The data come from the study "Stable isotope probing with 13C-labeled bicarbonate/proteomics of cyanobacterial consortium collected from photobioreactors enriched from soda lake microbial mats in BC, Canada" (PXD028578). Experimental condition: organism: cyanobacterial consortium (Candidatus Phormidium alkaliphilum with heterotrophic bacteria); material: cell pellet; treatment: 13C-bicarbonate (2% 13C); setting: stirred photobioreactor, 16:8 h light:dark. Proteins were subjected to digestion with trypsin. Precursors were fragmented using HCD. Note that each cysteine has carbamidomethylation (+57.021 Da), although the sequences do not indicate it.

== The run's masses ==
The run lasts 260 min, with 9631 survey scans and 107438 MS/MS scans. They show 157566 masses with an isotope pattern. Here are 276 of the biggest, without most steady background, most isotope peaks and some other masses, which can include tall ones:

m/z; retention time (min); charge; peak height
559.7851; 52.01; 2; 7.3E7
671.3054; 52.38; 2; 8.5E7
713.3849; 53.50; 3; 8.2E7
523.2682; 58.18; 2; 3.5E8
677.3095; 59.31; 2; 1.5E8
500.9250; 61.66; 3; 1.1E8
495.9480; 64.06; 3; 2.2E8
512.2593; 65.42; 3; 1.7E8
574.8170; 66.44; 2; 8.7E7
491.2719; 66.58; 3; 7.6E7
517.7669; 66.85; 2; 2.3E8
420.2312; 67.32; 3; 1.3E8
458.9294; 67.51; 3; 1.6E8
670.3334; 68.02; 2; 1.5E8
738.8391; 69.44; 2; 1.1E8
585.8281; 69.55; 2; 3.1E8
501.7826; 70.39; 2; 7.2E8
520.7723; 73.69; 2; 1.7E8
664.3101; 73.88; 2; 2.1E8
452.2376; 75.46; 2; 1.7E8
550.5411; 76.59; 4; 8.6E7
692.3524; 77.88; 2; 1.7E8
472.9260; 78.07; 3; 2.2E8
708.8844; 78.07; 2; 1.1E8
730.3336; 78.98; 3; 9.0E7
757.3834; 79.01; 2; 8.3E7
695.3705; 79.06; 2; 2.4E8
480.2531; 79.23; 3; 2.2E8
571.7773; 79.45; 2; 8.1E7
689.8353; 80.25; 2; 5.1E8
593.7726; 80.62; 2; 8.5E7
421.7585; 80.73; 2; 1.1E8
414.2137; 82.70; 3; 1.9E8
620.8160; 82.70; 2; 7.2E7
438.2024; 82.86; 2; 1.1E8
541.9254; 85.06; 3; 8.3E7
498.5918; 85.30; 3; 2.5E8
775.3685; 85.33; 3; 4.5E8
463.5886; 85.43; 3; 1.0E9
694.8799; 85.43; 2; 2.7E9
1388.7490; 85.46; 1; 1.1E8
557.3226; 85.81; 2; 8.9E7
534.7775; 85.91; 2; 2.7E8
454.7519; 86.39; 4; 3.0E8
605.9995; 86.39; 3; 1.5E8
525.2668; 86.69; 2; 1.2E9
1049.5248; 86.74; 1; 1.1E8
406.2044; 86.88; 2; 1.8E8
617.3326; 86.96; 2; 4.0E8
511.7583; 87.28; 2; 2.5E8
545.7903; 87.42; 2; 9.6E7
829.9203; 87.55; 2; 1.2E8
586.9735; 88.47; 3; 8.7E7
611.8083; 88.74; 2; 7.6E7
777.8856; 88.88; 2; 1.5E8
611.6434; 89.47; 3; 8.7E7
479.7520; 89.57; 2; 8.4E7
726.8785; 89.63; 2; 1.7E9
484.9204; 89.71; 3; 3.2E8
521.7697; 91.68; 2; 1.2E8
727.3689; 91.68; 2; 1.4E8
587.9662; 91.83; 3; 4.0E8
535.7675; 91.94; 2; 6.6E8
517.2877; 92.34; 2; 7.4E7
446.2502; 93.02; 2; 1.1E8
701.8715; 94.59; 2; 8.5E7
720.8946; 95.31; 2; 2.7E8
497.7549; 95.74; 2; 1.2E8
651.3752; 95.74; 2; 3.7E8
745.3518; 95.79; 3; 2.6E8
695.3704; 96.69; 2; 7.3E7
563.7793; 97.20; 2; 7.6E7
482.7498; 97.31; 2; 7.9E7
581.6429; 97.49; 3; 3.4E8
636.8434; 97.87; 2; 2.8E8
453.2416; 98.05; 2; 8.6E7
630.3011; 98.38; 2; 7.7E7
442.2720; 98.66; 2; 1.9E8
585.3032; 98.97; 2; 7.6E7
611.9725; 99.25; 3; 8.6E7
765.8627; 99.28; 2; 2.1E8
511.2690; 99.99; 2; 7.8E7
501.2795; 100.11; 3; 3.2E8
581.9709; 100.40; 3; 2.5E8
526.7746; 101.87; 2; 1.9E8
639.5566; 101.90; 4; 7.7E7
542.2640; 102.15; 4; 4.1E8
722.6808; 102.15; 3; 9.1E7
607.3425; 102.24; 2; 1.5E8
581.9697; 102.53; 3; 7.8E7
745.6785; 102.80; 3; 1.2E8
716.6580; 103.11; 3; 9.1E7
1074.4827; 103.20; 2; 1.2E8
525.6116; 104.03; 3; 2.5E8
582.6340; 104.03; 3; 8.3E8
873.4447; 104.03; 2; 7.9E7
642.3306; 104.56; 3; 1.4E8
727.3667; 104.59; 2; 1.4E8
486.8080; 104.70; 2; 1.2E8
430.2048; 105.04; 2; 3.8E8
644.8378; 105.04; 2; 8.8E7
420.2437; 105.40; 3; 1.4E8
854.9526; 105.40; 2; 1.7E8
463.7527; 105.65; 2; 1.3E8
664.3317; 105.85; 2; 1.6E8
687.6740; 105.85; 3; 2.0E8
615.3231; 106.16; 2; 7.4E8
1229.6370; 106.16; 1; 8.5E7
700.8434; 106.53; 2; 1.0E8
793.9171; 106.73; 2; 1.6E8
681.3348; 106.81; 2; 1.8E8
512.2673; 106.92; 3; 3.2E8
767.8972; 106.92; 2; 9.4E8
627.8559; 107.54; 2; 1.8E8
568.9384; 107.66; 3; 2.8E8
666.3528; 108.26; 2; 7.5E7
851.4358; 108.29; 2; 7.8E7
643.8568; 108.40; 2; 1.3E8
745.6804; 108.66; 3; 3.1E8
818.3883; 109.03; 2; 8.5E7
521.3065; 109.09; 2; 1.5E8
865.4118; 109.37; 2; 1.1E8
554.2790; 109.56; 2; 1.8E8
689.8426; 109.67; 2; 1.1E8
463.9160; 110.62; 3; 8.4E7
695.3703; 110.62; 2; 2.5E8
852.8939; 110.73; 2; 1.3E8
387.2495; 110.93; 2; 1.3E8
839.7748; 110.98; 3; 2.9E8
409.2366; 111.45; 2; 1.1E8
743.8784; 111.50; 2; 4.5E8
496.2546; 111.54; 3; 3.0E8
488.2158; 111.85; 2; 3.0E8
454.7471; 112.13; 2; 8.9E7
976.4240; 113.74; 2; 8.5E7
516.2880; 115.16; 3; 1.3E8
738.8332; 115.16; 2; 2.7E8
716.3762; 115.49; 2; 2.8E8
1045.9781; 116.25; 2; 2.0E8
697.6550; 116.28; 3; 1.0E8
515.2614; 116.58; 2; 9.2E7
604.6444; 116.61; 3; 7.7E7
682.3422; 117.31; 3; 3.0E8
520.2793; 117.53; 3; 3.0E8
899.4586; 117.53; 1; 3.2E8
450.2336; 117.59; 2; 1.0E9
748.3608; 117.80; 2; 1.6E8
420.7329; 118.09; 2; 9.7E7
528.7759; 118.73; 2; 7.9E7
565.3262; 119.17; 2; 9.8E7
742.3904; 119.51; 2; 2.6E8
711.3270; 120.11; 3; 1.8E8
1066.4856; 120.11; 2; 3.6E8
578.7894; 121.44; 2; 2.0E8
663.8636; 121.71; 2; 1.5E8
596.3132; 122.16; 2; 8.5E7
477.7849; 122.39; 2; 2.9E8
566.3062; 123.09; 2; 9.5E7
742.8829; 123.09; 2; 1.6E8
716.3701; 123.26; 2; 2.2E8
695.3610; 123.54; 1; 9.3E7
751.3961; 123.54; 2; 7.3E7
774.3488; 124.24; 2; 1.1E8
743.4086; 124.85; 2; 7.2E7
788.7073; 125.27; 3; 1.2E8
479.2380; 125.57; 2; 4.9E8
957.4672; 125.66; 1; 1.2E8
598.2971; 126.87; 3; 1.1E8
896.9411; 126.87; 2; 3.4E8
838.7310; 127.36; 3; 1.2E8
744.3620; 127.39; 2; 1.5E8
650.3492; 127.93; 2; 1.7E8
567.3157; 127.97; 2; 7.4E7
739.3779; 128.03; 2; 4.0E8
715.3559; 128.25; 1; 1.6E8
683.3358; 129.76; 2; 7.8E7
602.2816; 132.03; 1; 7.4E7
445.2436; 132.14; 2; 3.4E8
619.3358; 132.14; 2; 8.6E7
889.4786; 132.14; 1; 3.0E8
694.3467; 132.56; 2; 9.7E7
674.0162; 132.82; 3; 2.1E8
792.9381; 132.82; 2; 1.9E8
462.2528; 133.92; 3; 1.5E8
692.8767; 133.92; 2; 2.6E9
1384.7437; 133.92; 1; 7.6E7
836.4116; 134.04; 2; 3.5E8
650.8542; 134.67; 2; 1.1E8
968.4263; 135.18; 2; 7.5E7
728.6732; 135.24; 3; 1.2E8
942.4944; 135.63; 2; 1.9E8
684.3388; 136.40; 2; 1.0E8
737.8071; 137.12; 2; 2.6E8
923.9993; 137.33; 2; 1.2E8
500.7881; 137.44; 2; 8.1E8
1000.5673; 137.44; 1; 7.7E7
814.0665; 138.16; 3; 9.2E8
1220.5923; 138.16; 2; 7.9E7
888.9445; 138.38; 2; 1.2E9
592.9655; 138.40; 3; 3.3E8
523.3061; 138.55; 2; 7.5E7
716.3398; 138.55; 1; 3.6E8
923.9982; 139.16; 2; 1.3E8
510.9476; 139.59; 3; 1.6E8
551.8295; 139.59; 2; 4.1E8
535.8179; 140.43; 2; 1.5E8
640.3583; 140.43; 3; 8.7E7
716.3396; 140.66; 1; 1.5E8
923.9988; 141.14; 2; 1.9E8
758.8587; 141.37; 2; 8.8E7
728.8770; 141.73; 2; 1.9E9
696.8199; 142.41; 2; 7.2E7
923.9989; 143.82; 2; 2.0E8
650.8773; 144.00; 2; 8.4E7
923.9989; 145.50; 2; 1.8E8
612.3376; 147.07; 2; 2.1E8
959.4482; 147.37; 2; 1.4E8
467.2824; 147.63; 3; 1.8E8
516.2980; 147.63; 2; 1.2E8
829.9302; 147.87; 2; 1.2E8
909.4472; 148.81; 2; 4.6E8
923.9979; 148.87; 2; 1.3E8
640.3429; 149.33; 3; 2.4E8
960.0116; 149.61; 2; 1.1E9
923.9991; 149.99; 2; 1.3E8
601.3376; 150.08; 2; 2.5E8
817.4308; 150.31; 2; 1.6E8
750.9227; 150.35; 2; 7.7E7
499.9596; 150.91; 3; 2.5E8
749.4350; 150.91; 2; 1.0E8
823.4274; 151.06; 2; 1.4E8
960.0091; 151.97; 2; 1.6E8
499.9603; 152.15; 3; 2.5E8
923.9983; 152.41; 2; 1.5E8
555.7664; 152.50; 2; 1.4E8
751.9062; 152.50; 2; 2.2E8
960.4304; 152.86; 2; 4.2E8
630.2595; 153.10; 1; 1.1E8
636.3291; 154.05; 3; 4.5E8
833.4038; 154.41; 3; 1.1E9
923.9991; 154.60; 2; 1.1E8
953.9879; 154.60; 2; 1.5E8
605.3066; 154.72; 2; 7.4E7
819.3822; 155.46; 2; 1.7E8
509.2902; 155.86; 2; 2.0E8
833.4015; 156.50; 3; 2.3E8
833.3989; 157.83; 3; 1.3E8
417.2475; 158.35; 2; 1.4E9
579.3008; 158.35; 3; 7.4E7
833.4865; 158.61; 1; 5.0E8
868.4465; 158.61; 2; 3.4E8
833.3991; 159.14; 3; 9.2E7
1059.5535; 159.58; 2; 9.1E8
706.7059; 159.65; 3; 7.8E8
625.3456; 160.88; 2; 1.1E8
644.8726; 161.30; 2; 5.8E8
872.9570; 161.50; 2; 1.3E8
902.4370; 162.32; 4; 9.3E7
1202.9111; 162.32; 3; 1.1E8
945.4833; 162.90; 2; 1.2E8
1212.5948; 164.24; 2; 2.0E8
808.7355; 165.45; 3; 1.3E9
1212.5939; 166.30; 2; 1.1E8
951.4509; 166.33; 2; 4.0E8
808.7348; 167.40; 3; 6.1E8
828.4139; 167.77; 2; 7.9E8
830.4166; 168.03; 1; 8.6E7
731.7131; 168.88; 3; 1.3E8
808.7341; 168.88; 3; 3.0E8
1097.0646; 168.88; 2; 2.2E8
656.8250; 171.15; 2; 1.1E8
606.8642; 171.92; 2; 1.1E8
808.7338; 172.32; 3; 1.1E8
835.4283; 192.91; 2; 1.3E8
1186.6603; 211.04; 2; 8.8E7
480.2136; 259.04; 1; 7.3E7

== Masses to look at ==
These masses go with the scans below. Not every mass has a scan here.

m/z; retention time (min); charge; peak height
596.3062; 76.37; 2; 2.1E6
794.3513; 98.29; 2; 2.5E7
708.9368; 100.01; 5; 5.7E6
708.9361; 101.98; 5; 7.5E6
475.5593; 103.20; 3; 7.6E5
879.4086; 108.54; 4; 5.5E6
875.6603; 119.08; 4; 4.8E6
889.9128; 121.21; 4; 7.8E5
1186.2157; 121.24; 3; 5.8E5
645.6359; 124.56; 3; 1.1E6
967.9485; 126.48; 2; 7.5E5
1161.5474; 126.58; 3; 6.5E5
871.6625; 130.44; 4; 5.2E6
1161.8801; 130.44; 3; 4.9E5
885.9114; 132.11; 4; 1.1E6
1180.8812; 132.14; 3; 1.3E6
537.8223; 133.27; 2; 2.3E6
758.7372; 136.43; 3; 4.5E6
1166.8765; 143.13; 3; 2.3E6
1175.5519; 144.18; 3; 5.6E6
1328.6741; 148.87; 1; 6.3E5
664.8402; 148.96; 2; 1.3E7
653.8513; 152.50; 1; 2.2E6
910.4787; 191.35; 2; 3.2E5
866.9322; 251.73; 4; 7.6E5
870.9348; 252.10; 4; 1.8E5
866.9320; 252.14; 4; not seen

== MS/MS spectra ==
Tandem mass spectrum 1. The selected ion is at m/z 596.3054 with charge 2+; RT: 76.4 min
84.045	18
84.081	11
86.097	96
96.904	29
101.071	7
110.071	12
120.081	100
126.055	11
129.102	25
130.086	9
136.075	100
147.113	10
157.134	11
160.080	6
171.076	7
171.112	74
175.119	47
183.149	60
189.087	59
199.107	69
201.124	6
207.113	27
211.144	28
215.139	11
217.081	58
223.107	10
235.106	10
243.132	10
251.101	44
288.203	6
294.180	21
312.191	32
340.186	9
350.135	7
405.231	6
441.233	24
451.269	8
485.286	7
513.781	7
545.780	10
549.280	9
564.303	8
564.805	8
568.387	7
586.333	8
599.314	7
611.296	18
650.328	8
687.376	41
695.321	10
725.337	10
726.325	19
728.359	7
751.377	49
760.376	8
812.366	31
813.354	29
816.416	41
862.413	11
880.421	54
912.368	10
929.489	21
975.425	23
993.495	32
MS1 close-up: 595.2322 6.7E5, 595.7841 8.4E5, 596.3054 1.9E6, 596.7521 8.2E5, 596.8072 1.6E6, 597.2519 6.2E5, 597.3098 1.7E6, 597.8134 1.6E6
Fragment annotation: 86.097 imm. L/I | 171.112 a(2) | 199.107 b(2) | 880.421 y(7) | 751.377 y(6) | 175.119 y(1) | 816.416 y(7)-CH4SO | 687.376 y(6)-CH4SO | 993.495 y(8) | 312.191 b(3) | 441.233 b(4) | 294.180 b(3)-H2O | 84.045 imm. E-H2O | 862.413 y(7)-H2O | 545.780 y(9)^2+ | 549.280 y(4) | 340.186 internal-PLE | 586.333 y(5)-CH4SO | 650.328 y(5) | 564.805 precursor-CH4SO^2+ M+1 | 564.303 precursor-CH4SO^2+ | 513.781 y(9)-CH4SO^2+
Sequences that fit: {"TPLETTNLM(ox)R": 0.99}

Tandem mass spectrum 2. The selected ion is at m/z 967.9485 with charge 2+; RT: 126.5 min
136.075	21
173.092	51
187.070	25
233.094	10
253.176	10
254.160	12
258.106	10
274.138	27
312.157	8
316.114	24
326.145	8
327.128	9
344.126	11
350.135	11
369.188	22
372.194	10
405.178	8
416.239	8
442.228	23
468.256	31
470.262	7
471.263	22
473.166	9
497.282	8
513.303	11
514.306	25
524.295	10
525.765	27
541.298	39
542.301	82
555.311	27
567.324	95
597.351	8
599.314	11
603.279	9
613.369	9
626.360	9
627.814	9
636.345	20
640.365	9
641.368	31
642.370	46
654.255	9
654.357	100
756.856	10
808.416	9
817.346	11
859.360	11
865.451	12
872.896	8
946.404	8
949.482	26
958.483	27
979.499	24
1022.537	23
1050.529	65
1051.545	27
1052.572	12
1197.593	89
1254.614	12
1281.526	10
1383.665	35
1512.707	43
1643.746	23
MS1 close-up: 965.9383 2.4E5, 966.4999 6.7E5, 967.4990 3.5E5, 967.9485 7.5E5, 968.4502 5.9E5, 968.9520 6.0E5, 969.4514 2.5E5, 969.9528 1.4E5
Fragment annotation: 654.357 b(6) | 567.324 b(5) | 1197.593 b(12) | 1050.529 b(11) | 173.092 y(2)-H2O | 1512.707 b(15) | 1383.665 b(14) | 468.256 b(4) | 274.138 y(3)-H2O | 525.765 b(11)^2+ | 187.070 internal-GE | 316.114 internal-GEE | 979.499 b(10) | 1643.746 b(16) | 1022.537 a(11) | 369.188 b(3) | 636.345 b(6)-H2O | 254.160 b(2) | 1254.614 b(13) | 865.451 b(9) | 233.094 internal-MT | 756.856 b(15)^2+ | 1281.526 y(13) | 627.814 b(13)^2+ | 626.360 a(6) | 405.178 y(4)-H2O | 312.157 internal-PDV | 326.145 internal-PGGN | 872.896 b(17)^2+
Sequences that fit: {"RPDVVSPGGNAFGEEMTAT": 0.99}

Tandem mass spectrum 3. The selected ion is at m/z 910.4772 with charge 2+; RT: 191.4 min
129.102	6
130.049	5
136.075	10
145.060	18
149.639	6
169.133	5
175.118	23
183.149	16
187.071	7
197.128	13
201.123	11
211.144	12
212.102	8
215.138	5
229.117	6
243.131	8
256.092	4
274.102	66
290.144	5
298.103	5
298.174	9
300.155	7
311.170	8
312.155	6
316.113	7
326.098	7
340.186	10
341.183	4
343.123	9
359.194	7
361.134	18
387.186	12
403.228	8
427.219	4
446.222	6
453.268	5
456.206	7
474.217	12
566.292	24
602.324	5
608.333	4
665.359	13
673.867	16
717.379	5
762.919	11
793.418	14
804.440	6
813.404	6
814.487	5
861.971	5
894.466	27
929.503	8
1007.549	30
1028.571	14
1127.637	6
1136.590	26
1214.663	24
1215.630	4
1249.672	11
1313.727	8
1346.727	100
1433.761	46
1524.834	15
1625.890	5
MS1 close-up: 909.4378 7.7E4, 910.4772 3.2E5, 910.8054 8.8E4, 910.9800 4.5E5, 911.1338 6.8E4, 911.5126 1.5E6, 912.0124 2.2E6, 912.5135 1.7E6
Fragment annotation: 1346.727 y(11) | 274.102 b(3) | 1433.761 y(12) | 1007.549 y(8) | 894.466 y(7) | 1136.590 y(9) | 566.292 y(4) | 175.118 y(1) | 673.867 y(11)^2+ | 183.149 internal-PL-CO | 793.418 y(6) | 665.359 y(5) | 197.128 internal-LT-H2O | 211.144 internal-PL | 474.217 b(5) | 387.186 b(4) | 201.123 internal-IS | 1249.672 y(10) | 340.186 internal-PLE | 136.075 imm. Y | 298.174 internal-ISP | 403.228 y(3) | 243.131 internal-LE | 456.206 b(5)-H2O | 359.194 a(4) | 446.222 a(5) | 229.117 internal-DI | 813.404 b(8) | 215.138 internal-LT | 717.379 y(12)^2+ | 290.144 y(2) | 453.268 internal-PLEL | 427.219 internal-SPLE | 256.092 b(3)-H2O
Sequences that fit: {"TGDISPLELTQVYLDR": 0.99}

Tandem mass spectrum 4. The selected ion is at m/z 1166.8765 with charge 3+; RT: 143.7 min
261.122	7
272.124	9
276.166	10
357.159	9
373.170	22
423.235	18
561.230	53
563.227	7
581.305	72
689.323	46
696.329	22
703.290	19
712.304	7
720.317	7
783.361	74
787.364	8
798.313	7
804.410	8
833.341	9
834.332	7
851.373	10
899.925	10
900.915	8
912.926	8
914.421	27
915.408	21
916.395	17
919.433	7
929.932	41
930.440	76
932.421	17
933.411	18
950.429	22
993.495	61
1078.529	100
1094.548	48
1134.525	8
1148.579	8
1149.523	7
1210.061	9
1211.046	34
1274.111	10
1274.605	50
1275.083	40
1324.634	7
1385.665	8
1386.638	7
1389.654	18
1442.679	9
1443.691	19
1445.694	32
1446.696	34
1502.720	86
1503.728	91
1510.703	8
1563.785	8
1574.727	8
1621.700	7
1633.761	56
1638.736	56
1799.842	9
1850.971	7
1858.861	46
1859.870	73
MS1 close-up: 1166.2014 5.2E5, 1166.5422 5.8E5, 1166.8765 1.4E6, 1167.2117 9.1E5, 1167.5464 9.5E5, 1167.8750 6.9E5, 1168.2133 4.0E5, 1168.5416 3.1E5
Fragment annotation: 1078.529 b(10) | 1502.720 y(27)-NH3^2+ | 783.361 y(7) | 581.305 y(5) | 993.495 y(9) | 1638.736 b(15) | 561.230 internal-PYQGD | 1094.548 y(10) | 1275.083 y(23)^2+ | 1211.046 y(22)^2+ | 1445.694 y(26)-NH3^2+ | 950.429 b(9) | 373.170 b(4)-H2O | 696.329 y(6) | 703.290 b(7)-NH3 | 933.411 b(9)-NH3 | 423.235 y(3) | 932.421 b(17)^2+ | 276.166 y(2) | 272.124 b(3)-H2O | 833.341 b(8)-H2O | 834.332 b(8)-NH3 | 1621.700 b(15)-NH3 | 261.122 internal-PY | 1324.634 y(24)^2+ | 720.317 b(7)
Sequences that fit: {"TTSTSNQMVKPYQGDPQM(ox)GHLSTPISDSAFTR": 0.90}

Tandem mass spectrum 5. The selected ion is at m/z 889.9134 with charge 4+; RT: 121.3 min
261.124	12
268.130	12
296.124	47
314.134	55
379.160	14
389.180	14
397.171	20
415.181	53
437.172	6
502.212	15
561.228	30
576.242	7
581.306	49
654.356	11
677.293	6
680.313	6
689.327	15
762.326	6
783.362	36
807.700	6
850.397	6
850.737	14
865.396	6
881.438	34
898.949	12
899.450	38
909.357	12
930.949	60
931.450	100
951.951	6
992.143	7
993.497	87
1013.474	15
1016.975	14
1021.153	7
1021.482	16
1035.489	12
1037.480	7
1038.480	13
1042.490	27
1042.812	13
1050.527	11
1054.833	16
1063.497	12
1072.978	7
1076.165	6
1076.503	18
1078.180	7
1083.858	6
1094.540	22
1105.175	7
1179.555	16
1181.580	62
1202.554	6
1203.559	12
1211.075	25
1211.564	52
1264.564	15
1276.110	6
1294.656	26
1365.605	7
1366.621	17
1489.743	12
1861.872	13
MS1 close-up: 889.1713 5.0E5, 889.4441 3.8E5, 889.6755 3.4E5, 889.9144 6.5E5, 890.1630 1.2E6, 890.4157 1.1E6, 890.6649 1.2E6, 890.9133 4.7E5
Against scan 4, the neutral mass is about 58.02 Da heavier. The peaks in common include that scan's y(5), y(7), y(9) and y(10).
Fragment annotation: 931.450 y(17)^2+ M+1 | 993.497 y(9) | 1181.580 y(11) | 930.949 y(17)^2+ | 314.134 b(3)-H2O | 415.181 b(4)-H2O | 581.306 y(5) | 783.362 y(7) | 561.228 internal-PYQGD | 1294.656 y(12) | 1211.075 y(22)^2+ | 1094.540 y(10) | 502.212 b(5)-H2O | 850.737 y(23)^3+ M+1 | 389.180 internal-PYQ | 1016.975 y(19)^2+ | 261.124 internal-PY | 909.357 b(8) | 898.949 y(17)-CH4SO^2+ | 762.326 b(7) | 807.700 y(22)^3+ | 850.397 y(23)^3+ | 1202.554 y(22)-NH3^2+ | 680.313 internal-PQM(ox)GHL
Sequences that fit: {"(ac)-TTSTSNQM(ox)VKPYQGDPQM(ox)GHLSTPISDSAFTR": 0.90}

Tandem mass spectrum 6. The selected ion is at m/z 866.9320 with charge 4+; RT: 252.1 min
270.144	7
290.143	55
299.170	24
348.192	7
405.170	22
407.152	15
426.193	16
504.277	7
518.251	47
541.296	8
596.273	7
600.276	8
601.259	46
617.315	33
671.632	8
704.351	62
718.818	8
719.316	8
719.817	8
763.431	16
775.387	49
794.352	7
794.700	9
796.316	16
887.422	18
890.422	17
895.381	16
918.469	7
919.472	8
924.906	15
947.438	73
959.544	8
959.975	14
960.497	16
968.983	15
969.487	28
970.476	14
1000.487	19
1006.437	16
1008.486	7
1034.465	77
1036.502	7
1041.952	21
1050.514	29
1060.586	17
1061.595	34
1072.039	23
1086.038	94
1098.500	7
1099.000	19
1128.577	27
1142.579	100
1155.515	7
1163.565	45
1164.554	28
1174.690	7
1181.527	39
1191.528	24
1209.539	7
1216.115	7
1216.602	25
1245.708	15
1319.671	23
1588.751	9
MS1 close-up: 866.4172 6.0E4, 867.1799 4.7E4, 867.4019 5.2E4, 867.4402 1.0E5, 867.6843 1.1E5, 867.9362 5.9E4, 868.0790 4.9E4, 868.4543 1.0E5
Fragment annotation: 1142.579 b(19)^2+ | 1086.038 b(18)^2+ | 1034.465 y(10) | 947.438 y(9) | 704.351 y(6) | 290.143 y(2) | 775.387 y(7) | 518.251 y(4) | 1181.527 y(11) | 617.315 y(5) | 1050.514 b(17)^2+ | 969.487 b(16)^2+ M+1 | 1128.577 y(20)-H2O^2+ | 1191.528 b(10) | 1072.039 y(19)-H2O^2+ | 405.170 y(3) | 890.422 y(8) | 407.152 internal-FSGD | 968.983 b(16)^2+ | 959.975 b(16)-H2O^2+ | 1216.115 b(20)^2+ | 918.469 b(15)^2+ | 596.273 b(10)^2+
Sequences that fit: {"MAACLRDMEIILRYVTYAIFSGDASVLDDR": 0.99}

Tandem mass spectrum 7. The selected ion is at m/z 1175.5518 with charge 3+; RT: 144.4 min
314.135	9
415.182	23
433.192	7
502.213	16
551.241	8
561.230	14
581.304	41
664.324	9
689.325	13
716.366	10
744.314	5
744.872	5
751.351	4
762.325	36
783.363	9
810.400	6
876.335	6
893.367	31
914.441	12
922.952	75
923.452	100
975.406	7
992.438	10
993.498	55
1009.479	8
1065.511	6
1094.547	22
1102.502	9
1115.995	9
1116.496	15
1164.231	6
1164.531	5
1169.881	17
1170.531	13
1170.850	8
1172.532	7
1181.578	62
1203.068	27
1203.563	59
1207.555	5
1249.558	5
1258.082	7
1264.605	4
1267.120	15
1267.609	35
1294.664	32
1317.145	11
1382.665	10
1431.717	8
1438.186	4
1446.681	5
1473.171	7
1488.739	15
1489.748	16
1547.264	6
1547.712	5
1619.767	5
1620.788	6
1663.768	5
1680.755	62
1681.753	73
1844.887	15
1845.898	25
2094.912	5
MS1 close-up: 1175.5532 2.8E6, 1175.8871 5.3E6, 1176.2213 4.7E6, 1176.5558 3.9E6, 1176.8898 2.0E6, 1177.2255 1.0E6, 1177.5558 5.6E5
Against scan 5, this peptide measures about 31.99 Da lighter. Recurring here: that scan's b(7), y(5), y(7), y(9), y(10), y(11) and y(12).
Fragment annotation: 923.452 y(17)^2+ M+1 | 922.952 y(17)^2+ | 1681.753 b(15) M+1 | 1181.578 y(11) | 1680.755 b(15) | 1203.563 y(22)^2+ M+1 | 993.498 y(9) | 581.304 y(5) | 762.325 b(7) | 1294.664 y(12) | 893.367 b(8) | 1203.068 y(22)^2+ | 1845.898 y(17) M+1 | 415.182 b(4)-H2O | 1094.547 y(10) | 1169.881 precursor-NH3^3+ | 502.213 b(5)-H2O | 1489.748 y(14) M+1 | 1844.887 y(17) | 1116.496 b(20)^2+ M+1 | 1488.739 y(14) | 1267.120 y(23)^2+ | 561.230 internal-PYQGD | 914.441 y(17)-NH3^2+ | 992.438 b(9) | 716.366 y(13)^2+ | 664.324 internal-PQMGHL | 783.363 y(7) | 314.135 b(3)-H2O | 1115.995 b(20)^2+ | 1431.717 y(13) | 551.241 internal-PQMGH | 433.192 b(4) | 975.406 b(9)-NH3 | 1172.532 b(21)^2+ | 876.335 b(8)-NH3 | 810.400 y(15)^2+ | 1547.712 b(14)-H2O | 1207.555 b(22)-NH3^2+ | 744.314 b(7)-H2O | 744.872 y(14)^2+ | 1619.767 y(15)
Sequences that fit: {"(ac)-TTSTSNQMVKPYQGDPQMGHLSTPISDSAFTR": 0.90}

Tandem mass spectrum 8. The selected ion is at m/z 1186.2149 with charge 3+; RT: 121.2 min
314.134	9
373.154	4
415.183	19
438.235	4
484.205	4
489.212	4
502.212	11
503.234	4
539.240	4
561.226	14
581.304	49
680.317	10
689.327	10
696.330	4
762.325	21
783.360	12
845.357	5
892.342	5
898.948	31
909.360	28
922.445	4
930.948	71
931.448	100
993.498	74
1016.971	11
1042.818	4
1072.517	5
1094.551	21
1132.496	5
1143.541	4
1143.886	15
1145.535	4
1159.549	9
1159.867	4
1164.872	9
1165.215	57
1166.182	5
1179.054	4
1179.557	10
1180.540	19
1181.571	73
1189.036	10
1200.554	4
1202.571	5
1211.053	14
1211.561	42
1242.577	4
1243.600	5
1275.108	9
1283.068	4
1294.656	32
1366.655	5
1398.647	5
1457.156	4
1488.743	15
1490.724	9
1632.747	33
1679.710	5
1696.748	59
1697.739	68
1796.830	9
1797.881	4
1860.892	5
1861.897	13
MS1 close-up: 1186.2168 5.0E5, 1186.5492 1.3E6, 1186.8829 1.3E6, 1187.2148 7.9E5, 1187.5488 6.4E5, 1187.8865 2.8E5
The same neutral mass as scan 5, in a different charge state and at about the same time. The peaks in common include scan 5's y(7), y(9), y(10), y(11), y(12), y(17)^2+, y(19)^2+ and y(22)^2+.
Fragment annotation: 931.448 y(17)^2+ M+1 | 993.498 y(9) | 1181.571 y(11) | 930.948 y(17)^2+ | 1697.739 b(15) M+1 | 1696.748 b(15) | 581.304 y(5) | 1632.747 b(15)-CH4SO | 1294.656 y(12) | 898.948 y(17)-CH4SO^2+ | 909.360 b(8) | 762.325 b(7) | 1094.551 y(10) | 415.183 b(4)-H2O | 1180.540 precursor-NH3^3+ | 1488.743 y(14) | 1211.053 y(22)^2+ | 561.226 internal-PYQGD | 783.360 y(7) | 502.212 b(5)-H2O | 1016.971 y(19)^2+ | 1179.557 y(22)-CH4SO^2+ M+1 | 680.317 internal-PQM(ox)GHL | 314.134 b(3)-H2O | 1275.108 y(23)^2+ | 1679.710 b(15)-NH3 | 845.357 b(8)-CH4SO | 1860.892 y(17) | 892.342 b(8)-NH3 | 696.330 y(6) | 489.212 internal-NQM(ox)V | 1179.054 y(22)-CH4SO^2+ | 373.154 internal-PQM(ox)
Sequences that fit: {"(ac)-TTSTSNQM(ox)VKPYQGDPQM(ox)GHLSTPISDSAFTR": 0.90}

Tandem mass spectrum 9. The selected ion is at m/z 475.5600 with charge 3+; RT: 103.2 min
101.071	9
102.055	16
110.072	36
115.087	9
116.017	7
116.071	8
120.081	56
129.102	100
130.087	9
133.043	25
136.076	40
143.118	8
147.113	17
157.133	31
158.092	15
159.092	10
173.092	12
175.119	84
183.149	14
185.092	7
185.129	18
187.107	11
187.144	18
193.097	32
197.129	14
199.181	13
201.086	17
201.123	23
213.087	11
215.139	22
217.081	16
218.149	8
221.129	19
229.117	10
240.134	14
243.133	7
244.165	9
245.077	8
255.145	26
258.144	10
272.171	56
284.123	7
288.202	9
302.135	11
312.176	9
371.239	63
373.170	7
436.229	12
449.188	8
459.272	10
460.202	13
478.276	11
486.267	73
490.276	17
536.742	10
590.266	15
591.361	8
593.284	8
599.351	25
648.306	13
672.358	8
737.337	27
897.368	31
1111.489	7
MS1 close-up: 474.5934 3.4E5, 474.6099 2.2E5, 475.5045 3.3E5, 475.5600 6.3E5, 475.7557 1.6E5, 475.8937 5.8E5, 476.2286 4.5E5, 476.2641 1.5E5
Fragment annotation: 175.119 y(1) | 120.081 imm. F | 136.076 imm. Y | 110.072 imm. H | 157.133 a(2) | 897.368 y(6) | 737.337 y(5) | 133.043 imm. C(cam) | 185.129 b(2) | 102.055 imm. E | 158.092 y(1)-NH3 | 590.266 y(4) | 302.135 internal-AET | 312.176 y(2) | 449.188 y(6)^2+ | 284.123 internal-AET-H2O | 1111.489 y(8)
Sequences that fit: {"IAETLCFDYHR": 0.99}

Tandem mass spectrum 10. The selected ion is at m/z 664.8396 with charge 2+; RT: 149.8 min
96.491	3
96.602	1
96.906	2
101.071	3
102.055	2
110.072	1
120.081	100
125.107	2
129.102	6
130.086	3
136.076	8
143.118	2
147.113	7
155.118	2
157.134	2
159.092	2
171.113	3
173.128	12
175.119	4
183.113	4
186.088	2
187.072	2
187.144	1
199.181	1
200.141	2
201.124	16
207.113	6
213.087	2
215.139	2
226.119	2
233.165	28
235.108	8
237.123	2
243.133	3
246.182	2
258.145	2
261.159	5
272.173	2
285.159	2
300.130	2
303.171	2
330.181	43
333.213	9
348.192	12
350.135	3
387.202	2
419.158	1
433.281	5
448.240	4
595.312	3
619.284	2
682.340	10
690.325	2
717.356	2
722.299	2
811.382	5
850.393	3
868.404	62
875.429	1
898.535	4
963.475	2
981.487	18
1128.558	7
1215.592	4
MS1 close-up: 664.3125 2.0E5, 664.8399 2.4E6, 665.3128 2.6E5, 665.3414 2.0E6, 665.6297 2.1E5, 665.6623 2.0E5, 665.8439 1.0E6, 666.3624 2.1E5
Fragment annotation: 120.081 imm. F | 868.404 y(8) | 330.181 b(3)-H2O | 233.165 internal-FI-CO | 981.487 y(9) | 201.124 b(2) | 173.128 a(2) | 348.192 b(3) | 682.340 y(6) | 333.213 y(3) | 235.108 internal-SF | 1128.558 y(10) | 147.113 y(1) | 207.113 internal-SF-CO | 129.102 y(1)-H2O | 261.159 internal-FI | 811.382 y(7) | 448.240 y(4) | 1215.592 y(11) | 183.113 b(2)-H2O | 171.113 internal-IG | 595.312 y(5) | 850.393 y(8)-H2O | 130.086 y(1)-NH3 | 350.135 internal-SFD | 102.055 imm. E | 187.072 internal-GE | 246.182 y(2) | 143.118 internal-IG-CO | 963.475 y(9)-H2O
Sequences that fit: {"LSFIGESFDSVK": 0.99}

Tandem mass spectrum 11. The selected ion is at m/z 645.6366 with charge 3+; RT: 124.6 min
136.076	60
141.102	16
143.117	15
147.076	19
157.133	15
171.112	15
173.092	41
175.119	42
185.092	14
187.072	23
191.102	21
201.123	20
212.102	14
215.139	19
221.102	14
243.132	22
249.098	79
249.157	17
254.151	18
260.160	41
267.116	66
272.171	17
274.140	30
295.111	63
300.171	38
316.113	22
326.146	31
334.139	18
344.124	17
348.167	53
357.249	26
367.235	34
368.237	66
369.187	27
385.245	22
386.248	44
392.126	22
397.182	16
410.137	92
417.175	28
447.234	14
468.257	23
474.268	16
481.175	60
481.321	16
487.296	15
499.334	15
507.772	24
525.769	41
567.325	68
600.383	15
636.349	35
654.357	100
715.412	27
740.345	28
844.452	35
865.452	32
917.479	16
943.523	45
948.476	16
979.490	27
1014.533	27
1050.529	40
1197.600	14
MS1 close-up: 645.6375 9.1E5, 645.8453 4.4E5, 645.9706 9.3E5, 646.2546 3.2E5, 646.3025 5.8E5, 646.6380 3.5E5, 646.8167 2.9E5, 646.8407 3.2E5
The same neutral mass as scan 2, at another charge, but 2 min earlier. Recurring here: that scan's b(4), b(5), b(6), b(9), b(10), b(11), b(11)^2+ and b(12).
Fragment annotation: 654.357 b(6) | 567.325 b(5) | 173.092 y(2)-H2O | 525.769 b(11)^2+ | 1050.529 b(11) | 636.349 b(6)-H2O | 865.452 b(9) | 326.146 internal-PGGN | 274.140 y(3)-H2O | 369.187 b(3) | 979.490 b(10) | 468.257 b(4) | 316.113 internal-GEE | 191.102 y(2) | 334.139 internal-FGE | 397.182 internal-PGGNA | 1197.600 b(12) | 212.102 internal-PGG
Sequences that fit: {"RPDVVSPGGNAFGEEMTAT": 0.99}

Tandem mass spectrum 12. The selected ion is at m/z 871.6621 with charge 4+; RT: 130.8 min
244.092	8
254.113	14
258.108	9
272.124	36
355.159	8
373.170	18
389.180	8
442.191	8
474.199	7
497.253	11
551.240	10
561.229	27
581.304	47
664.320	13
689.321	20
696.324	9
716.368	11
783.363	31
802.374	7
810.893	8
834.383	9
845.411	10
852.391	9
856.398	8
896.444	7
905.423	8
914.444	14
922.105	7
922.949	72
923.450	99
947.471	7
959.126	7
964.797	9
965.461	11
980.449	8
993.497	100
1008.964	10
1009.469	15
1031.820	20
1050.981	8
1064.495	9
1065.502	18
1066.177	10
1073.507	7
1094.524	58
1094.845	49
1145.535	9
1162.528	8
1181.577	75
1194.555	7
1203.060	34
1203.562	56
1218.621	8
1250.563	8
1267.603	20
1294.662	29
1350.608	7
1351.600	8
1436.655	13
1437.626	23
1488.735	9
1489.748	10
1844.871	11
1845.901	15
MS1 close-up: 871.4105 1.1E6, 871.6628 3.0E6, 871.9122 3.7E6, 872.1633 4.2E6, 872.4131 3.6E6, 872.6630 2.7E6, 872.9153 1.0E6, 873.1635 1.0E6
Fragment annotation: 993.497 y(9) | 923.450 y(17)^2+ | 1181.577 y(11) | 1094.524 y(30)^3+ | 1203.562 y(22)^2+ | 581.304 y(5) | 272.124 b(3)-H2O | 783.363 y(7) | 1294.662 y(12) | 561.229 internal-PYQGD | 1267.603 y(23)^2+ | 1031.820 y(28)^3+ | 1065.502 y(29)^3+ | 373.170 b(4)-H2O | 1845.901 y(17) | 1009.469 y(19)^2+ | 914.444 y(17)-H2O^2+ | 497.253 y(9)^2+ | 716.368 y(13)^2+ | 1489.748 y(14) M+1 | 845.411 y(23)^3+ | 696.324 y(6) | 1064.495 y(20)-H2O^2+ | 1488.735 y(14) | 964.797 y(26)^3+ | 389.180 internal-PYQ | 896.444 y(8) | 922.105 y(25)^3+ | 1194.555 y(22)-H2O^2+ | 1073.507 y(20)^2+
Sequences that fit: {"TTSTSNQMVKPYQGDPQ(deam)MGHLSTPISDSAFTR": 0.30, "TTSTSNQMVKPYQGDPQMGHLSTPISDSAFTR selected as M+1": 0.30, "TTSTSNQMVKPYQ(deam)GDPQMGHLSTPISDSAFTR": 0.20, "TTSTSN(deam)QMVKPYQGDPQMGHLSTPISDSAFTR": 0.05}

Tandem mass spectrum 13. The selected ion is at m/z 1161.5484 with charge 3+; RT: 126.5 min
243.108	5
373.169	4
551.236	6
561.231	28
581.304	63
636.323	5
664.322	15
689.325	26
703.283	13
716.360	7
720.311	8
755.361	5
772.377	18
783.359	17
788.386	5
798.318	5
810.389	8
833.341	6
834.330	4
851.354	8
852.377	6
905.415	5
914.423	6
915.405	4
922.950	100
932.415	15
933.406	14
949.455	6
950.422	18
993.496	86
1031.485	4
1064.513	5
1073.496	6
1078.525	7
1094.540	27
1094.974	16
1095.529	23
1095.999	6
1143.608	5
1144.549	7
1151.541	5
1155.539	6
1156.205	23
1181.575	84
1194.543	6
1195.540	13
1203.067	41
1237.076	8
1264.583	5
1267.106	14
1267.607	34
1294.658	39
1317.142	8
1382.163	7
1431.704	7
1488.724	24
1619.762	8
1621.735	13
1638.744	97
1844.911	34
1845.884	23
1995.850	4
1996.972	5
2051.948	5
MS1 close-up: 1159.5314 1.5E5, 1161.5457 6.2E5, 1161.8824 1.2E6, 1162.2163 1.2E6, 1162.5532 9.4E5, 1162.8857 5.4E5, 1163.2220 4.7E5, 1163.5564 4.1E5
Compared with scan 4, the neutral mass is about 15.98 Da lighter. The peaks in common include scan 4's b(9), b(10), b(15), b(17)^2+, y(5), y(7), y(9) and y(10). Moved by the same mass, divided by the ion's charge: scan 4's y(22)^2+ to 1203.067, y(23)^2+ to 1267.106.
Fragment annotation: 922.950 y(17)^2+ | 1638.744 b(15) | 993.496 y(9) | 1181.575 y(11) | 581.304 y(5) | 1203.067 y(22)^2+ | 1294.658 y(12) | 1267.607 y(23)^2+ M+1 | 1844.911 y(17) | 561.231 internal-PYQGD | 1094.540 y(10) | 1488.724 y(14) | 950.422 b(9) | 783.359 y(7) | 1094.974 b(20)^2+ | 664.322 internal-PQMGHL | 932.415 b(17)^2+ | 1267.106 y(23)^2+ | 933.406 b(9)-NH3 | 703.283 b(7)-NH3 | 1621.735 b(15)-NH3 | 810.389 y(15)^2+ | 720.311 b(7) | 1619.762 y(15) | 851.354 b(8) | 1237.076 b(23)-NH3^2+ | 1382.163 y(25)^2+ | 1431.704 y(13) | 716.360 y(13)^2+ | 1078.525 b(10) | 914.423 y(17)-NH3^2+ | 833.341 b(8)-H2O | 551.236 internal-PQMGH | 1155.539 precursor-H2O^3+ | 1194.543 y(22)-NH3^2+ | 2051.948 b(19) | 1064.513 y(20)-NH3^2+ | 1151.541 b(21)^2+ | 243.108 internal-NQ | 834.330 b(8)-NH3 | 373.169 b(4)-H2O
Sequences that fit: {"TTSTSNQMVKPYQGDPQMGHLSTPISDSAFTR": 0.90}

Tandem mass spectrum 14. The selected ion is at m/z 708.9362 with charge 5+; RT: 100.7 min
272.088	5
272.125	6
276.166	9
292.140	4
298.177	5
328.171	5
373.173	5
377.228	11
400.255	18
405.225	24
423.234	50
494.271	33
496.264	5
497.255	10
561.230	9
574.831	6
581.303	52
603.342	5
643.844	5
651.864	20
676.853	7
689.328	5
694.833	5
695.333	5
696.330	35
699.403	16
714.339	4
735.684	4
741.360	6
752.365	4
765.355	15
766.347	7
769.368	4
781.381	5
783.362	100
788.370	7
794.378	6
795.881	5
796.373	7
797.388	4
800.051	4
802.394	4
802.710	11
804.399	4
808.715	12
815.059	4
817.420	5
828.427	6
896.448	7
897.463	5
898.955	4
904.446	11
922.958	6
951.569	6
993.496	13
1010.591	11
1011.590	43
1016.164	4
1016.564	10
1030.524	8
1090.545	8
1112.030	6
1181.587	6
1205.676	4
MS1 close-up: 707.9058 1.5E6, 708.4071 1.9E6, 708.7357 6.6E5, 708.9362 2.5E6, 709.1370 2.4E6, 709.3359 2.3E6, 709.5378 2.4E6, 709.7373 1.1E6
Relative to scan 8, the neutral mass is about 15.98 Da lighter. Recurring here: scan 8's y(5), y(6), y(7), y(9) and y(11). Moved by the same mass, divided by the ion's charge: that scan's y(17)^2+ to 922.958.
Fragment annotation: 783.362 y(7) | 581.303 y(5) | 423.234 y(3) | 696.330 y(6) | 494.271 y(4) | 405.225 y(3)-H2O | 765.355 y(7)-H2O | 993.496 y(9) | 497.255 y(9)^2+ | 561.230 internal-PYQGD | 276.166 y(2) | 896.448 y(8) | 922.958 y(17)^2+ | 1181.587 y(11) | 298.177 internal-PIS
Sequences that fit: {"(ac)-TTSTSNQM(ox)VKPYQGDPQMGHLSTPISDSAFTR": 0.60, "TTSTSNQM(ox)VK(ac)PYQGDPQMGHLSTPISDSAFTR": 0.15, "(ac)-TTSTSNQMVKPYQGDPQM(ox)GHLSTPISDSAFTR": 0.10}
Positional isomers that this scan does not fully resolve.

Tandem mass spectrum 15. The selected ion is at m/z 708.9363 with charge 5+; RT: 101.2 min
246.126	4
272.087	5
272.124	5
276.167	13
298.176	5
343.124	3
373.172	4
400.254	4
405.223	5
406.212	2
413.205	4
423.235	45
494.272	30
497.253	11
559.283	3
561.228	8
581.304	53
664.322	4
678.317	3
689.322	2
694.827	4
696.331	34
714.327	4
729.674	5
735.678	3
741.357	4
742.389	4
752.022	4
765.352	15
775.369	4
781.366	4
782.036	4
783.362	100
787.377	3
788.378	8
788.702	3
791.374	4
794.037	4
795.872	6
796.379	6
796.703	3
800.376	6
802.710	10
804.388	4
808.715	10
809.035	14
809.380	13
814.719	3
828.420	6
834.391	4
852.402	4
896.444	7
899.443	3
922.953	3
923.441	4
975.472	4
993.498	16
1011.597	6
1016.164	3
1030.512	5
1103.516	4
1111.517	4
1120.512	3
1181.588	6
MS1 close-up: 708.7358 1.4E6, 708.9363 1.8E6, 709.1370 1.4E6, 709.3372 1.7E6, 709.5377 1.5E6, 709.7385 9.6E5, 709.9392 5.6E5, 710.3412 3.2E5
Fragment annotation: 783.362 y(7) | 581.304 y(5) | 423.235 y(3) | 696.331 y(6) | 494.272 y(4) | 993.498 y(9) | 765.352 y(7)-H2O | 276.167 y(2) | 497.253 y(9)^2+ | 561.228 internal-PYQGD | 896.444 y(8) | 1181.588 y(11) | 405.223 y(3)-H2O | 298.176 internal-PIS | 664.322 internal-PQMGHL | 413.205 internal-PISD | 678.317 y(6)-H2O | 922.953 y(17)^2+ | 406.212 y(3)-NH3
Sequences that fit: {"(ac)-TTSTSNQM(ox)VKPYQGDPQMGHLSTPISDSAFTR": 0.45, "TTSTSNQM(ox)VK(ac)PYQGDPQMGHLSTPISDSAFTR": 0.40, "(ac)-TTSTSNQMVKPYQGDPQM(ox)GHLSTPISDSAFTR": 0.05}
Positional isomers that this scan does not fully resolve.

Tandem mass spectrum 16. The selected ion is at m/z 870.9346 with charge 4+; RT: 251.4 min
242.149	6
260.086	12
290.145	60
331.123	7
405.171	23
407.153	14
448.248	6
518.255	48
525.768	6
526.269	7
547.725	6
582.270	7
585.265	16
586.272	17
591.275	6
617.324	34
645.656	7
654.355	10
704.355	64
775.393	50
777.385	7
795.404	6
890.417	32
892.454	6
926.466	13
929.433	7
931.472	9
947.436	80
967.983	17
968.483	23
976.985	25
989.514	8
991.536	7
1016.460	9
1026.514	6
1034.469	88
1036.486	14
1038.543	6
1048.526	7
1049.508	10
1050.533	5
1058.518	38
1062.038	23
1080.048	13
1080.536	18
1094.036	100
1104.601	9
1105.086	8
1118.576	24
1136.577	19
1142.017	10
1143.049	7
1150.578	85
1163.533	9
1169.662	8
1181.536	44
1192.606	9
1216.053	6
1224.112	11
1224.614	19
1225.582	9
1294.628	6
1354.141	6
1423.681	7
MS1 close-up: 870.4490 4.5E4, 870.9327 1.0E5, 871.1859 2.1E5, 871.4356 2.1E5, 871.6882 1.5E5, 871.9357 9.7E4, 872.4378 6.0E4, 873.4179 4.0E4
Against scan 6, this peptide measures about 16.01 Da heavier. The peaks in common include that scan's y(4), y(5), y(6), y(7), y(8), y(9), y(10) and y(11). Shifted by that mass, divided by the ion's charge: that scan's b(15)^2+ to 926.466, b(16)^2+ to 976.985, b(17)^2+ to 1058.518, b(18)^2+ to 1094.036, b(19)^2+ to 1150.578.
Fragment annotation: 1094.036 b(18)^2+ | 1034.469 y(10) | 1150.578 b(19)^2+ | 947.436 y(9) | 704.355 y(6) | 290.145 y(2) | 775.393 y(7) | 518.255 y(4) | 1181.536 y(11) | 1058.518 b(17)^2+ | 617.324 y(5) | 890.417 y(8) | 976.985 b(16)^2+ | 968.483 b(16)-NH3^2+ | 405.171 y(3) | 1224.614 b(20)^2+ M+1 | 967.983 b(16)-H2O^2+ | 407.153 internal-FSGD | 926.466 b(15)^2+ | 260.086 internal-SGD | 1224.112 b(20)^2+ | 1049.508 b(17)-H2O^2+ | 1016.460 y(10)-H2O | 1163.533 y(11)-H2O | 929.433 y(9)-H2O | 582.270 y(11)-H2O^2+ | 331.123 internal-SGDA | 1423.681 b(25)-H2O^2+ | 591.275 y(11)^2+ | 1294.628 y(12) | 547.725 b(9)^2+ | 795.404 b(13)^2+
Sequences that fit: {"MAACLRDM(ox)EIILRYVTYAIFSGDASVLDDR": 0.65, "M(ox)AACLRDMEIILRYVTYAIFSGDASVLDDR": 0.20}
Positional isomers that this scan does not fully resolve.

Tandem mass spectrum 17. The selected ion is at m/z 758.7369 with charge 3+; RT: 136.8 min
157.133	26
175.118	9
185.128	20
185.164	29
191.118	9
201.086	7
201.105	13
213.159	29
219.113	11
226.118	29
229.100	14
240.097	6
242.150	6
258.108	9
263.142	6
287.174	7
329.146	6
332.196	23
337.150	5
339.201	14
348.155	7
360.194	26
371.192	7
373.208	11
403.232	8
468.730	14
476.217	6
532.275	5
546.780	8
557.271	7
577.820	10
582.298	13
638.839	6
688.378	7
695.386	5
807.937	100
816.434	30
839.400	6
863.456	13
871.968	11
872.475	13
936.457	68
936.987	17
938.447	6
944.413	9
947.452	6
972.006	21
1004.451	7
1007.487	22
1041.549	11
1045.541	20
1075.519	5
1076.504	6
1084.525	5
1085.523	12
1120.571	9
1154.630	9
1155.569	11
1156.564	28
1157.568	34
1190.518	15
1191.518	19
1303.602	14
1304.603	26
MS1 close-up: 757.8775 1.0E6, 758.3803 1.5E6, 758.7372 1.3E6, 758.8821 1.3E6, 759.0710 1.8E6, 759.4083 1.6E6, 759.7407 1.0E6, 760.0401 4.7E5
Fragment annotation: 807.937 y(15)^2+ | 226.118 internal-APG | 157.133 a(2) | 332.196 b(3) | 972.006 y(18)^2+ | 1045.541 y(19)^2+ | 185.128 b(2) | 339.201 internal-PQL | 582.298 y(11)^2+ | 872.475 y(16)^2+ M+1 | 871.968 y(16)^2+ | 1041.549 b(20)-H2O^2+ | 175.118 y(1) | 546.780 y(10)^2+ | 403.232 b(4) | 348.155 internal-FAE | 638.839 y(12)^2+ | 329.146 internal-AEQ | 1075.519 y(10)-NH3 | 695.386 y(13)^2+ | 532.275 b(5)
Sequences that fit: {"ALFAEQPQLIAPGGNAYTSR(me)R": 0.75}

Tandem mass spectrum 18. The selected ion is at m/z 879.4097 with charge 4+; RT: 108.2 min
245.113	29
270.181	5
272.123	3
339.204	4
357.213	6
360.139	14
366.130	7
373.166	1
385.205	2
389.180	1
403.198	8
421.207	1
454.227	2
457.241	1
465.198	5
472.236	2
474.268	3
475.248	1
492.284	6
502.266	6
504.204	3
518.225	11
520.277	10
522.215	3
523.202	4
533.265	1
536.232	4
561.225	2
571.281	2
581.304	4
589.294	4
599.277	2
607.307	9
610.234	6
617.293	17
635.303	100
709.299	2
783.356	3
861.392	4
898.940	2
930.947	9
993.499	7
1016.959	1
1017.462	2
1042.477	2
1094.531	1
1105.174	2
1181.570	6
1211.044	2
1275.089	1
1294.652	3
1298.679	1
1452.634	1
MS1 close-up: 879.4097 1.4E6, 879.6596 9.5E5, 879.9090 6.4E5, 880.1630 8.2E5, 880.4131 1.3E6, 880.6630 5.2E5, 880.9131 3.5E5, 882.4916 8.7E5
Relative to scan 4, this peptide measures about 16.00 Da heavier. Shared peaks include that scan's y(5), y(7), y(9) and y(23)^2+. Moved by the same mass: that scan's b(10) to 1094.531.
Fragment annotation: 930.947 y(17)^2+ | 993.499 y(9) | 1181.570 y(11) | 581.304 y(5) | 1294.652 y(12) | 272.123 b(3)-H2O | 783.356 y(7) | 1211.044 b(22)^2+ | 1017.462 y(19)^2+ M+1 | 1042.477 b(19)^2+ | 1094.531 b(10) | 1275.089 y(23)^2+ | 1016.959 y(19)^2+ | 373.166 b(4)-H2O
Sequences that fit: {"TTSTSNQM(ox)VKPYQGDPQM(ox)GHLSTPISDSAFTR": 0.90}

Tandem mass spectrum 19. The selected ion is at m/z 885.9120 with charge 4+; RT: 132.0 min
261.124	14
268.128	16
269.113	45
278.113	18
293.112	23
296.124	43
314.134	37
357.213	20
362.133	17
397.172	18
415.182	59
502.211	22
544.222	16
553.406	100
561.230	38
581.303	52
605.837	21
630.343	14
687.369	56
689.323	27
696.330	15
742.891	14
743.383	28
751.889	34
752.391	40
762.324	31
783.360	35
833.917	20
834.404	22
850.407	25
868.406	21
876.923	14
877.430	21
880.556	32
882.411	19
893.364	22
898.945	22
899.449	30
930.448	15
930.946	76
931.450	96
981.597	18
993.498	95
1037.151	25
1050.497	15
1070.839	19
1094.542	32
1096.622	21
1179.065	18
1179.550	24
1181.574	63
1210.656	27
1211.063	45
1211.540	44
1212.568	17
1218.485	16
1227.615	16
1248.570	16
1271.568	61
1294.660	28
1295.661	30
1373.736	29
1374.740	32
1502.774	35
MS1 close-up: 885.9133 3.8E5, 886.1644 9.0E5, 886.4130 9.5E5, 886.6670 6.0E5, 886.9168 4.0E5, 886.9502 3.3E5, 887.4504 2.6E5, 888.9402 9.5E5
Compared with scan 8, this peptide measures about 16.00 Da lighter. Shared peaks include that scan's y(6), y(7), y(9), y(10), y(11), y(12), y(17)^2+ and y(22)^2+. Shifted by that mass: that scan's b(8) to 893.364.
Fragment annotation: 931.450 y(17)^2+ M+1 | 993.498 y(9) | 930.946 y(17)^2+ | 1181.574 y(11) | 415.182 b(4)-H2O | 581.303 y(5) | 1211.063 y(22)^2+ | 561.230 internal-PYQGD | 314.134 b(3)-H2O | 783.360 y(7) | 1094.542 y(10) | 762.324 b(7) | 899.449 y(17)-CH4SO^2+ M+1 | 1295.661 y(12) M+1 | 1294.660 y(12) | 850.407 y(23)^3+ | 502.211 b(5)-H2O | 893.364 b(8) | 898.945 y(17)-CH4SO^2+ | 1179.065 y(22)-CH4SO^2+ | 696.330 y(6)
Sequences that fit: {"(ac)-TTSTSNQMVKPYQGDPQM(ox)GHLSTPISDSAFTR": 0.90}

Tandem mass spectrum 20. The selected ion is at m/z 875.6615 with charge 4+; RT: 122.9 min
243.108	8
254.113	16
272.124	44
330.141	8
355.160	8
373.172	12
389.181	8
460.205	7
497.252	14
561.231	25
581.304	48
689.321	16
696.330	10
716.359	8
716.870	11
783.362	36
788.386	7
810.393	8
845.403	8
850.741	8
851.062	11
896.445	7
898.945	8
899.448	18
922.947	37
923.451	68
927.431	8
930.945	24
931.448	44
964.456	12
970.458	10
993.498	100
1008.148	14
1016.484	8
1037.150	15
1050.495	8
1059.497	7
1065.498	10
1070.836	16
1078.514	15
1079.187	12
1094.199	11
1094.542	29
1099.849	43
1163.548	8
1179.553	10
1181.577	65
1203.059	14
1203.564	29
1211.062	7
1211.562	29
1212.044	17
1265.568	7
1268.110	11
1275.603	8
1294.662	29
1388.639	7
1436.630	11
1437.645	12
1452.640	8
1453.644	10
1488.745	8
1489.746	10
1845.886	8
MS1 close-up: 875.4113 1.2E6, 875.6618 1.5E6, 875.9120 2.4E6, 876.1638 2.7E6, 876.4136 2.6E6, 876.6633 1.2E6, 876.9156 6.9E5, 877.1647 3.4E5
Fragment annotation: 993.498 y(9) | 1181.577 y(11) | 581.304 y(5) | 272.124 b(3)-H2O | 931.448 y(17)^2+ M+1 | 783.362 y(7) | 1294.662 y(12) | 1094.542 y(10) | 1211.562 y(22)^2+ M+1 | 561.231 internal-PYQGD | 930.945 y(17)^2+ | 899.448 y(17)-CH4SO^2+ M+1 | 1078.514 b(10) | 497.252 y(9)^2+ | 373.172 b(4)-H2O | 1489.746 y(14) M+1 | 696.330 y(6) | 898.945 y(17)-CH4SO^2+ | 330.141 internal-SNQ | 716.359 y(13)^2+ | 389.181 internal-PYQ | 1488.745 y(14) | 243.108 internal-NQ | 896.445 y(8) | 1211.062 y(22)^2+ | 460.205 b(5)-H2O
Sequences that fit: {"TTSTSNQMVKPYQGDPQM(ox)GHLSTPISDSAFTR selected as M+1": 0.80}

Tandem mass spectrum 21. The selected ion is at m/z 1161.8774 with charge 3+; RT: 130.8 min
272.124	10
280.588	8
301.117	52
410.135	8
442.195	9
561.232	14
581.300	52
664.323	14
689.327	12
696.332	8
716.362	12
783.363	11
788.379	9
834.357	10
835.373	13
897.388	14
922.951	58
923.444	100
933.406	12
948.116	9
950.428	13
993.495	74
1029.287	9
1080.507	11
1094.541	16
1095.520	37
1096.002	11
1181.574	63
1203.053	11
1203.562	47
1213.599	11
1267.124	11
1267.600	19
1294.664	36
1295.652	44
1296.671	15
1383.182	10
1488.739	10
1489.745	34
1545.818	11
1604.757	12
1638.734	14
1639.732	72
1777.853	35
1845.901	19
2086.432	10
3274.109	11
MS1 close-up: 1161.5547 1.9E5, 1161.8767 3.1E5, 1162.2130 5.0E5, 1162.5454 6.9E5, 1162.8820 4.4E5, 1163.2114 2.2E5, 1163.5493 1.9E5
Relative to scan 13, this peptide measures about 0.99 Da heavier. The peaks in common include that scan's y(5), y(7), y(9), y(10), y(11), y(12), y(13)^2+ and y(14). Moved by the same mass, divided by the ion's charge: scan 13's y(17) to 1845.901, y(17)^2+ to 923.444, y(22)^2+ to 1203.562, y(23)^2+ to 1267.600.
Fragment annotation: 923.444 y(17)^2+ | 993.495 y(9) | 1181.574 y(11) | 301.117 internal-QGD | 581.300 y(5) | 1203.562 y(22)^2+ | 1294.664 y(12) | 1267.600 y(23)^2+ | 1845.901 y(17) | 1094.541 y(10) | 1638.734 b(15) | 561.232 internal-PYQGD | 950.428 b(9) | 1604.757 b(30)^2+ | 716.362 y(13)^2+ | 933.406 b(9)-NH3 | 783.363 y(7) | 272.124 b(3)-H2O | 1488.739 y(14) | 696.332 y(6)
Sequences that fit: {"TTSTSNQMVKPYQGDPQ(deam)MGHLSTPISDSAFTR": 0.70, "TTSTSNQMVKPYQ(deam)GDPQMGHLSTPISDSAFTR": 0.10}
Positional isomers that this scan does not fully resolve.

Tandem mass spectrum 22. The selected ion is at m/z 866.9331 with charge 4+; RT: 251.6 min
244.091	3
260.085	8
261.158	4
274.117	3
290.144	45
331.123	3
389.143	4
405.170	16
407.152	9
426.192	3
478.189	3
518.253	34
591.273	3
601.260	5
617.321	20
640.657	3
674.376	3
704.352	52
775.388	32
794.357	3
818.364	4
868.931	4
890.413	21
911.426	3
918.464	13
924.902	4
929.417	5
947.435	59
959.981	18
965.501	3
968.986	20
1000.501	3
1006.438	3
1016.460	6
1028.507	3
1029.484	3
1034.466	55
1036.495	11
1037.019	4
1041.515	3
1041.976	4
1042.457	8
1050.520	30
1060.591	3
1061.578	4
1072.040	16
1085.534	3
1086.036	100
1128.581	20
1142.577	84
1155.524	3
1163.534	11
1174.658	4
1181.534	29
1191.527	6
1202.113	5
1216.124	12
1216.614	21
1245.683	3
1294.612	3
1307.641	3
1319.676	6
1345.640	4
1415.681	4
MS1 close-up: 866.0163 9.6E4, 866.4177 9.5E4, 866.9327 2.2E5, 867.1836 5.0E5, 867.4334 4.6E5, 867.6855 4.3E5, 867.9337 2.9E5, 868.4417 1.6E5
Same precursor as scan 6. The peaks in common include scan 6's y(4), y(5), y(6), y(7), y(8), y(9), y(10) and y(11).
Fragment annotation: 1086.036 b(18)^2+ | 1142.577 b(19)^2+ | 947.435 y(9) | 1034.466 y(10) | 704.352 y(6) | 290.144 y(2) | 518.253 y(4) | 775.388 y(7) | 1050.520 b(17)^2+ | 1181.534 y(11) | 890.413 y(8) | 617.321 y(5) | 968.986 b(16)^2+ | 1128.581 y(20)-H2O^2+ | 959.981 b(16)-H2O^2+ | 1072.040 y(19)-H2O^2+ | 405.170 y(3) | 918.464 b(15)^2+ | 1163.534 y(11)-H2O | 407.152 internal-FSGD | 260.085 internal-SGD | 1016.460 y(10)-H2O | 1191.527 b(10) | 929.417 y(9)-H2O | 818.364 b(7) | 1345.640 b(23)^2+ | 1415.681 b(25)-H2O^2+ | 868.931 b(14)^2+ | 261.158 internal-IF | 331.123 internal-SGDA | 274.117 b(3) | 1041.515 b(17)-H2O^2+ | 1294.612 y(12) | 244.091 internal-GDA | 591.273 y(11)^2+
Sequences that fit: {"MAACLRDMEIILRYVTYAIFSGDASVLDDR": 0.99}

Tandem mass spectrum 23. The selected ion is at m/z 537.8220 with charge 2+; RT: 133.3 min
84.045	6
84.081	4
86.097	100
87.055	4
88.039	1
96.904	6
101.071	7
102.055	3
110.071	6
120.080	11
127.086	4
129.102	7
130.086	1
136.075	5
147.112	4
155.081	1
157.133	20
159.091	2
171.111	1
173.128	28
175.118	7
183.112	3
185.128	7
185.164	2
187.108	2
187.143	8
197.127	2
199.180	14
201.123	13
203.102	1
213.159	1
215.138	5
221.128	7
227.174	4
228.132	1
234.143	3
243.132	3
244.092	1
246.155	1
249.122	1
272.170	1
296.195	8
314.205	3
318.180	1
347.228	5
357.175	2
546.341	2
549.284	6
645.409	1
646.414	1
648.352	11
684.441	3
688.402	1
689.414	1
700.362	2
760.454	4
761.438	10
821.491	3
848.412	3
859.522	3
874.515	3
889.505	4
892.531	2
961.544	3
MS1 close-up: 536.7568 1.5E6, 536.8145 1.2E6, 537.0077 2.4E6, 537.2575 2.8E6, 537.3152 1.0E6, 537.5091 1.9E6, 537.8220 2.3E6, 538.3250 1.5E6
Fragment annotation: 86.097 imm. L/I | 173.128 a(2) | 199.180 internal-IL-CO | 201.123 b(2) | 648.352 y(6) | 761.438 y(7) | 296.195 b(3)-H2O | 129.102 y(1)-H2O | 549.284 y(5) | 347.228 y(3) | 147.112 y(1) | 227.174 internal-IL | 84.081 imm. K-NH3 | 234.143 y(2) | 874.515 y(8) | 961.544 y(9) | 183.112 b(2)-H2O | 314.205 b(3) | 185.164 internal-LV-CO | 187.108 internal-VS | 130.086 y(1)-NH3 | 213.159 internal-LV | 88.039 imm. D
Sequences that fit: {"ISILVSDLSK": 0.99}

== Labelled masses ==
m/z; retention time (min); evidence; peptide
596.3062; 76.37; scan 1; TPLETTNLM(ox)R
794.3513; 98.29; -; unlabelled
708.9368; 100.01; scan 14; (ac)-TTSTSNQM(ox)VKPYQGDPQMGHLSTPISDSAFTR (site uncertain)
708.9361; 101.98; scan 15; (ac)-TTSTSNQM(ox)VKPYQGDPQMGHLSTPISDSAFTR (site uncertain)
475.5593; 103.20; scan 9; IAETLCFDYHR
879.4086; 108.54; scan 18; TTSTSNQM(ox)VKPYQGDPQM(ox)GHLSTPISDSAFTR
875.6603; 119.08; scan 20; TTSTSNQMVKPYQGDPQM(ox)GHLSTPISDSAFTR selected as M+1 (uncertain)
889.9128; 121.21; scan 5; (ac)-TTSTSNQM(ox)VKPYQGDPQM(ox)GHLSTPISDSAFTR
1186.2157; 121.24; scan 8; (ac)-TTSTSNQM(ox)VKPYQGDPQM(ox)GHLSTPISDSAFTR
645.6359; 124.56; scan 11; RPDVVSPGGNAFGEEMTAT
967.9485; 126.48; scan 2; RPDVVSPGGNAFGEEMTAT
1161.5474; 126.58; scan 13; TTSTSNQMVKPYQGDPQMGHLSTPISDSAFTR
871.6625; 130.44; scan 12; TTSTSNQMVKPYQGDPQ(deam)MGHLSTPISDSAFTR (modification uncertain)
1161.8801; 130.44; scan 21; TTSTSNQMVKPYQGDPQ(deam)MGHLSTPISDSAFTR (uncertain)
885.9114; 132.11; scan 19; (ac)-TTSTSNQMVKPYQGDPQM(ox)GHLSTPISDSAFTR
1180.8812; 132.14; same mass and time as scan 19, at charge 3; (ac)-TTSTSNQMVKPYQGDPQM(ox)GHLSTPISDSAFTR
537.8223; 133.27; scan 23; ISILVSDLSK
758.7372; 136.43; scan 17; ALFAEQPQLIAPGGNAYTSR(me)R (uncertain)
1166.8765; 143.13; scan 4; TTSTSNQMVKPYQGDPQM(ox)GHLSTPISDSAFTR
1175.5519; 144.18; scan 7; (ac)-TTSTSNQMVKPYQGDPQMGHLSTPISDSAFTR
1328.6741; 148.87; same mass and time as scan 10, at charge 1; LSFIGESFDSVK
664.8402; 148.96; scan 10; LSFIGESFDSVK
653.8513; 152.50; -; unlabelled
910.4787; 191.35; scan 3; TGDISPLELTQVYLDR
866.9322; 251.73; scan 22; MAACLRDMEIILRYVTYAIFSGDASVLDDR
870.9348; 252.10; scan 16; MAACLRDM(ox)EIILRYVTYAIFSGDASVLDDR (site uncertain)
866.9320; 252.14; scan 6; MAACLRDMEIILRYVTYAIFSGDASVLDDR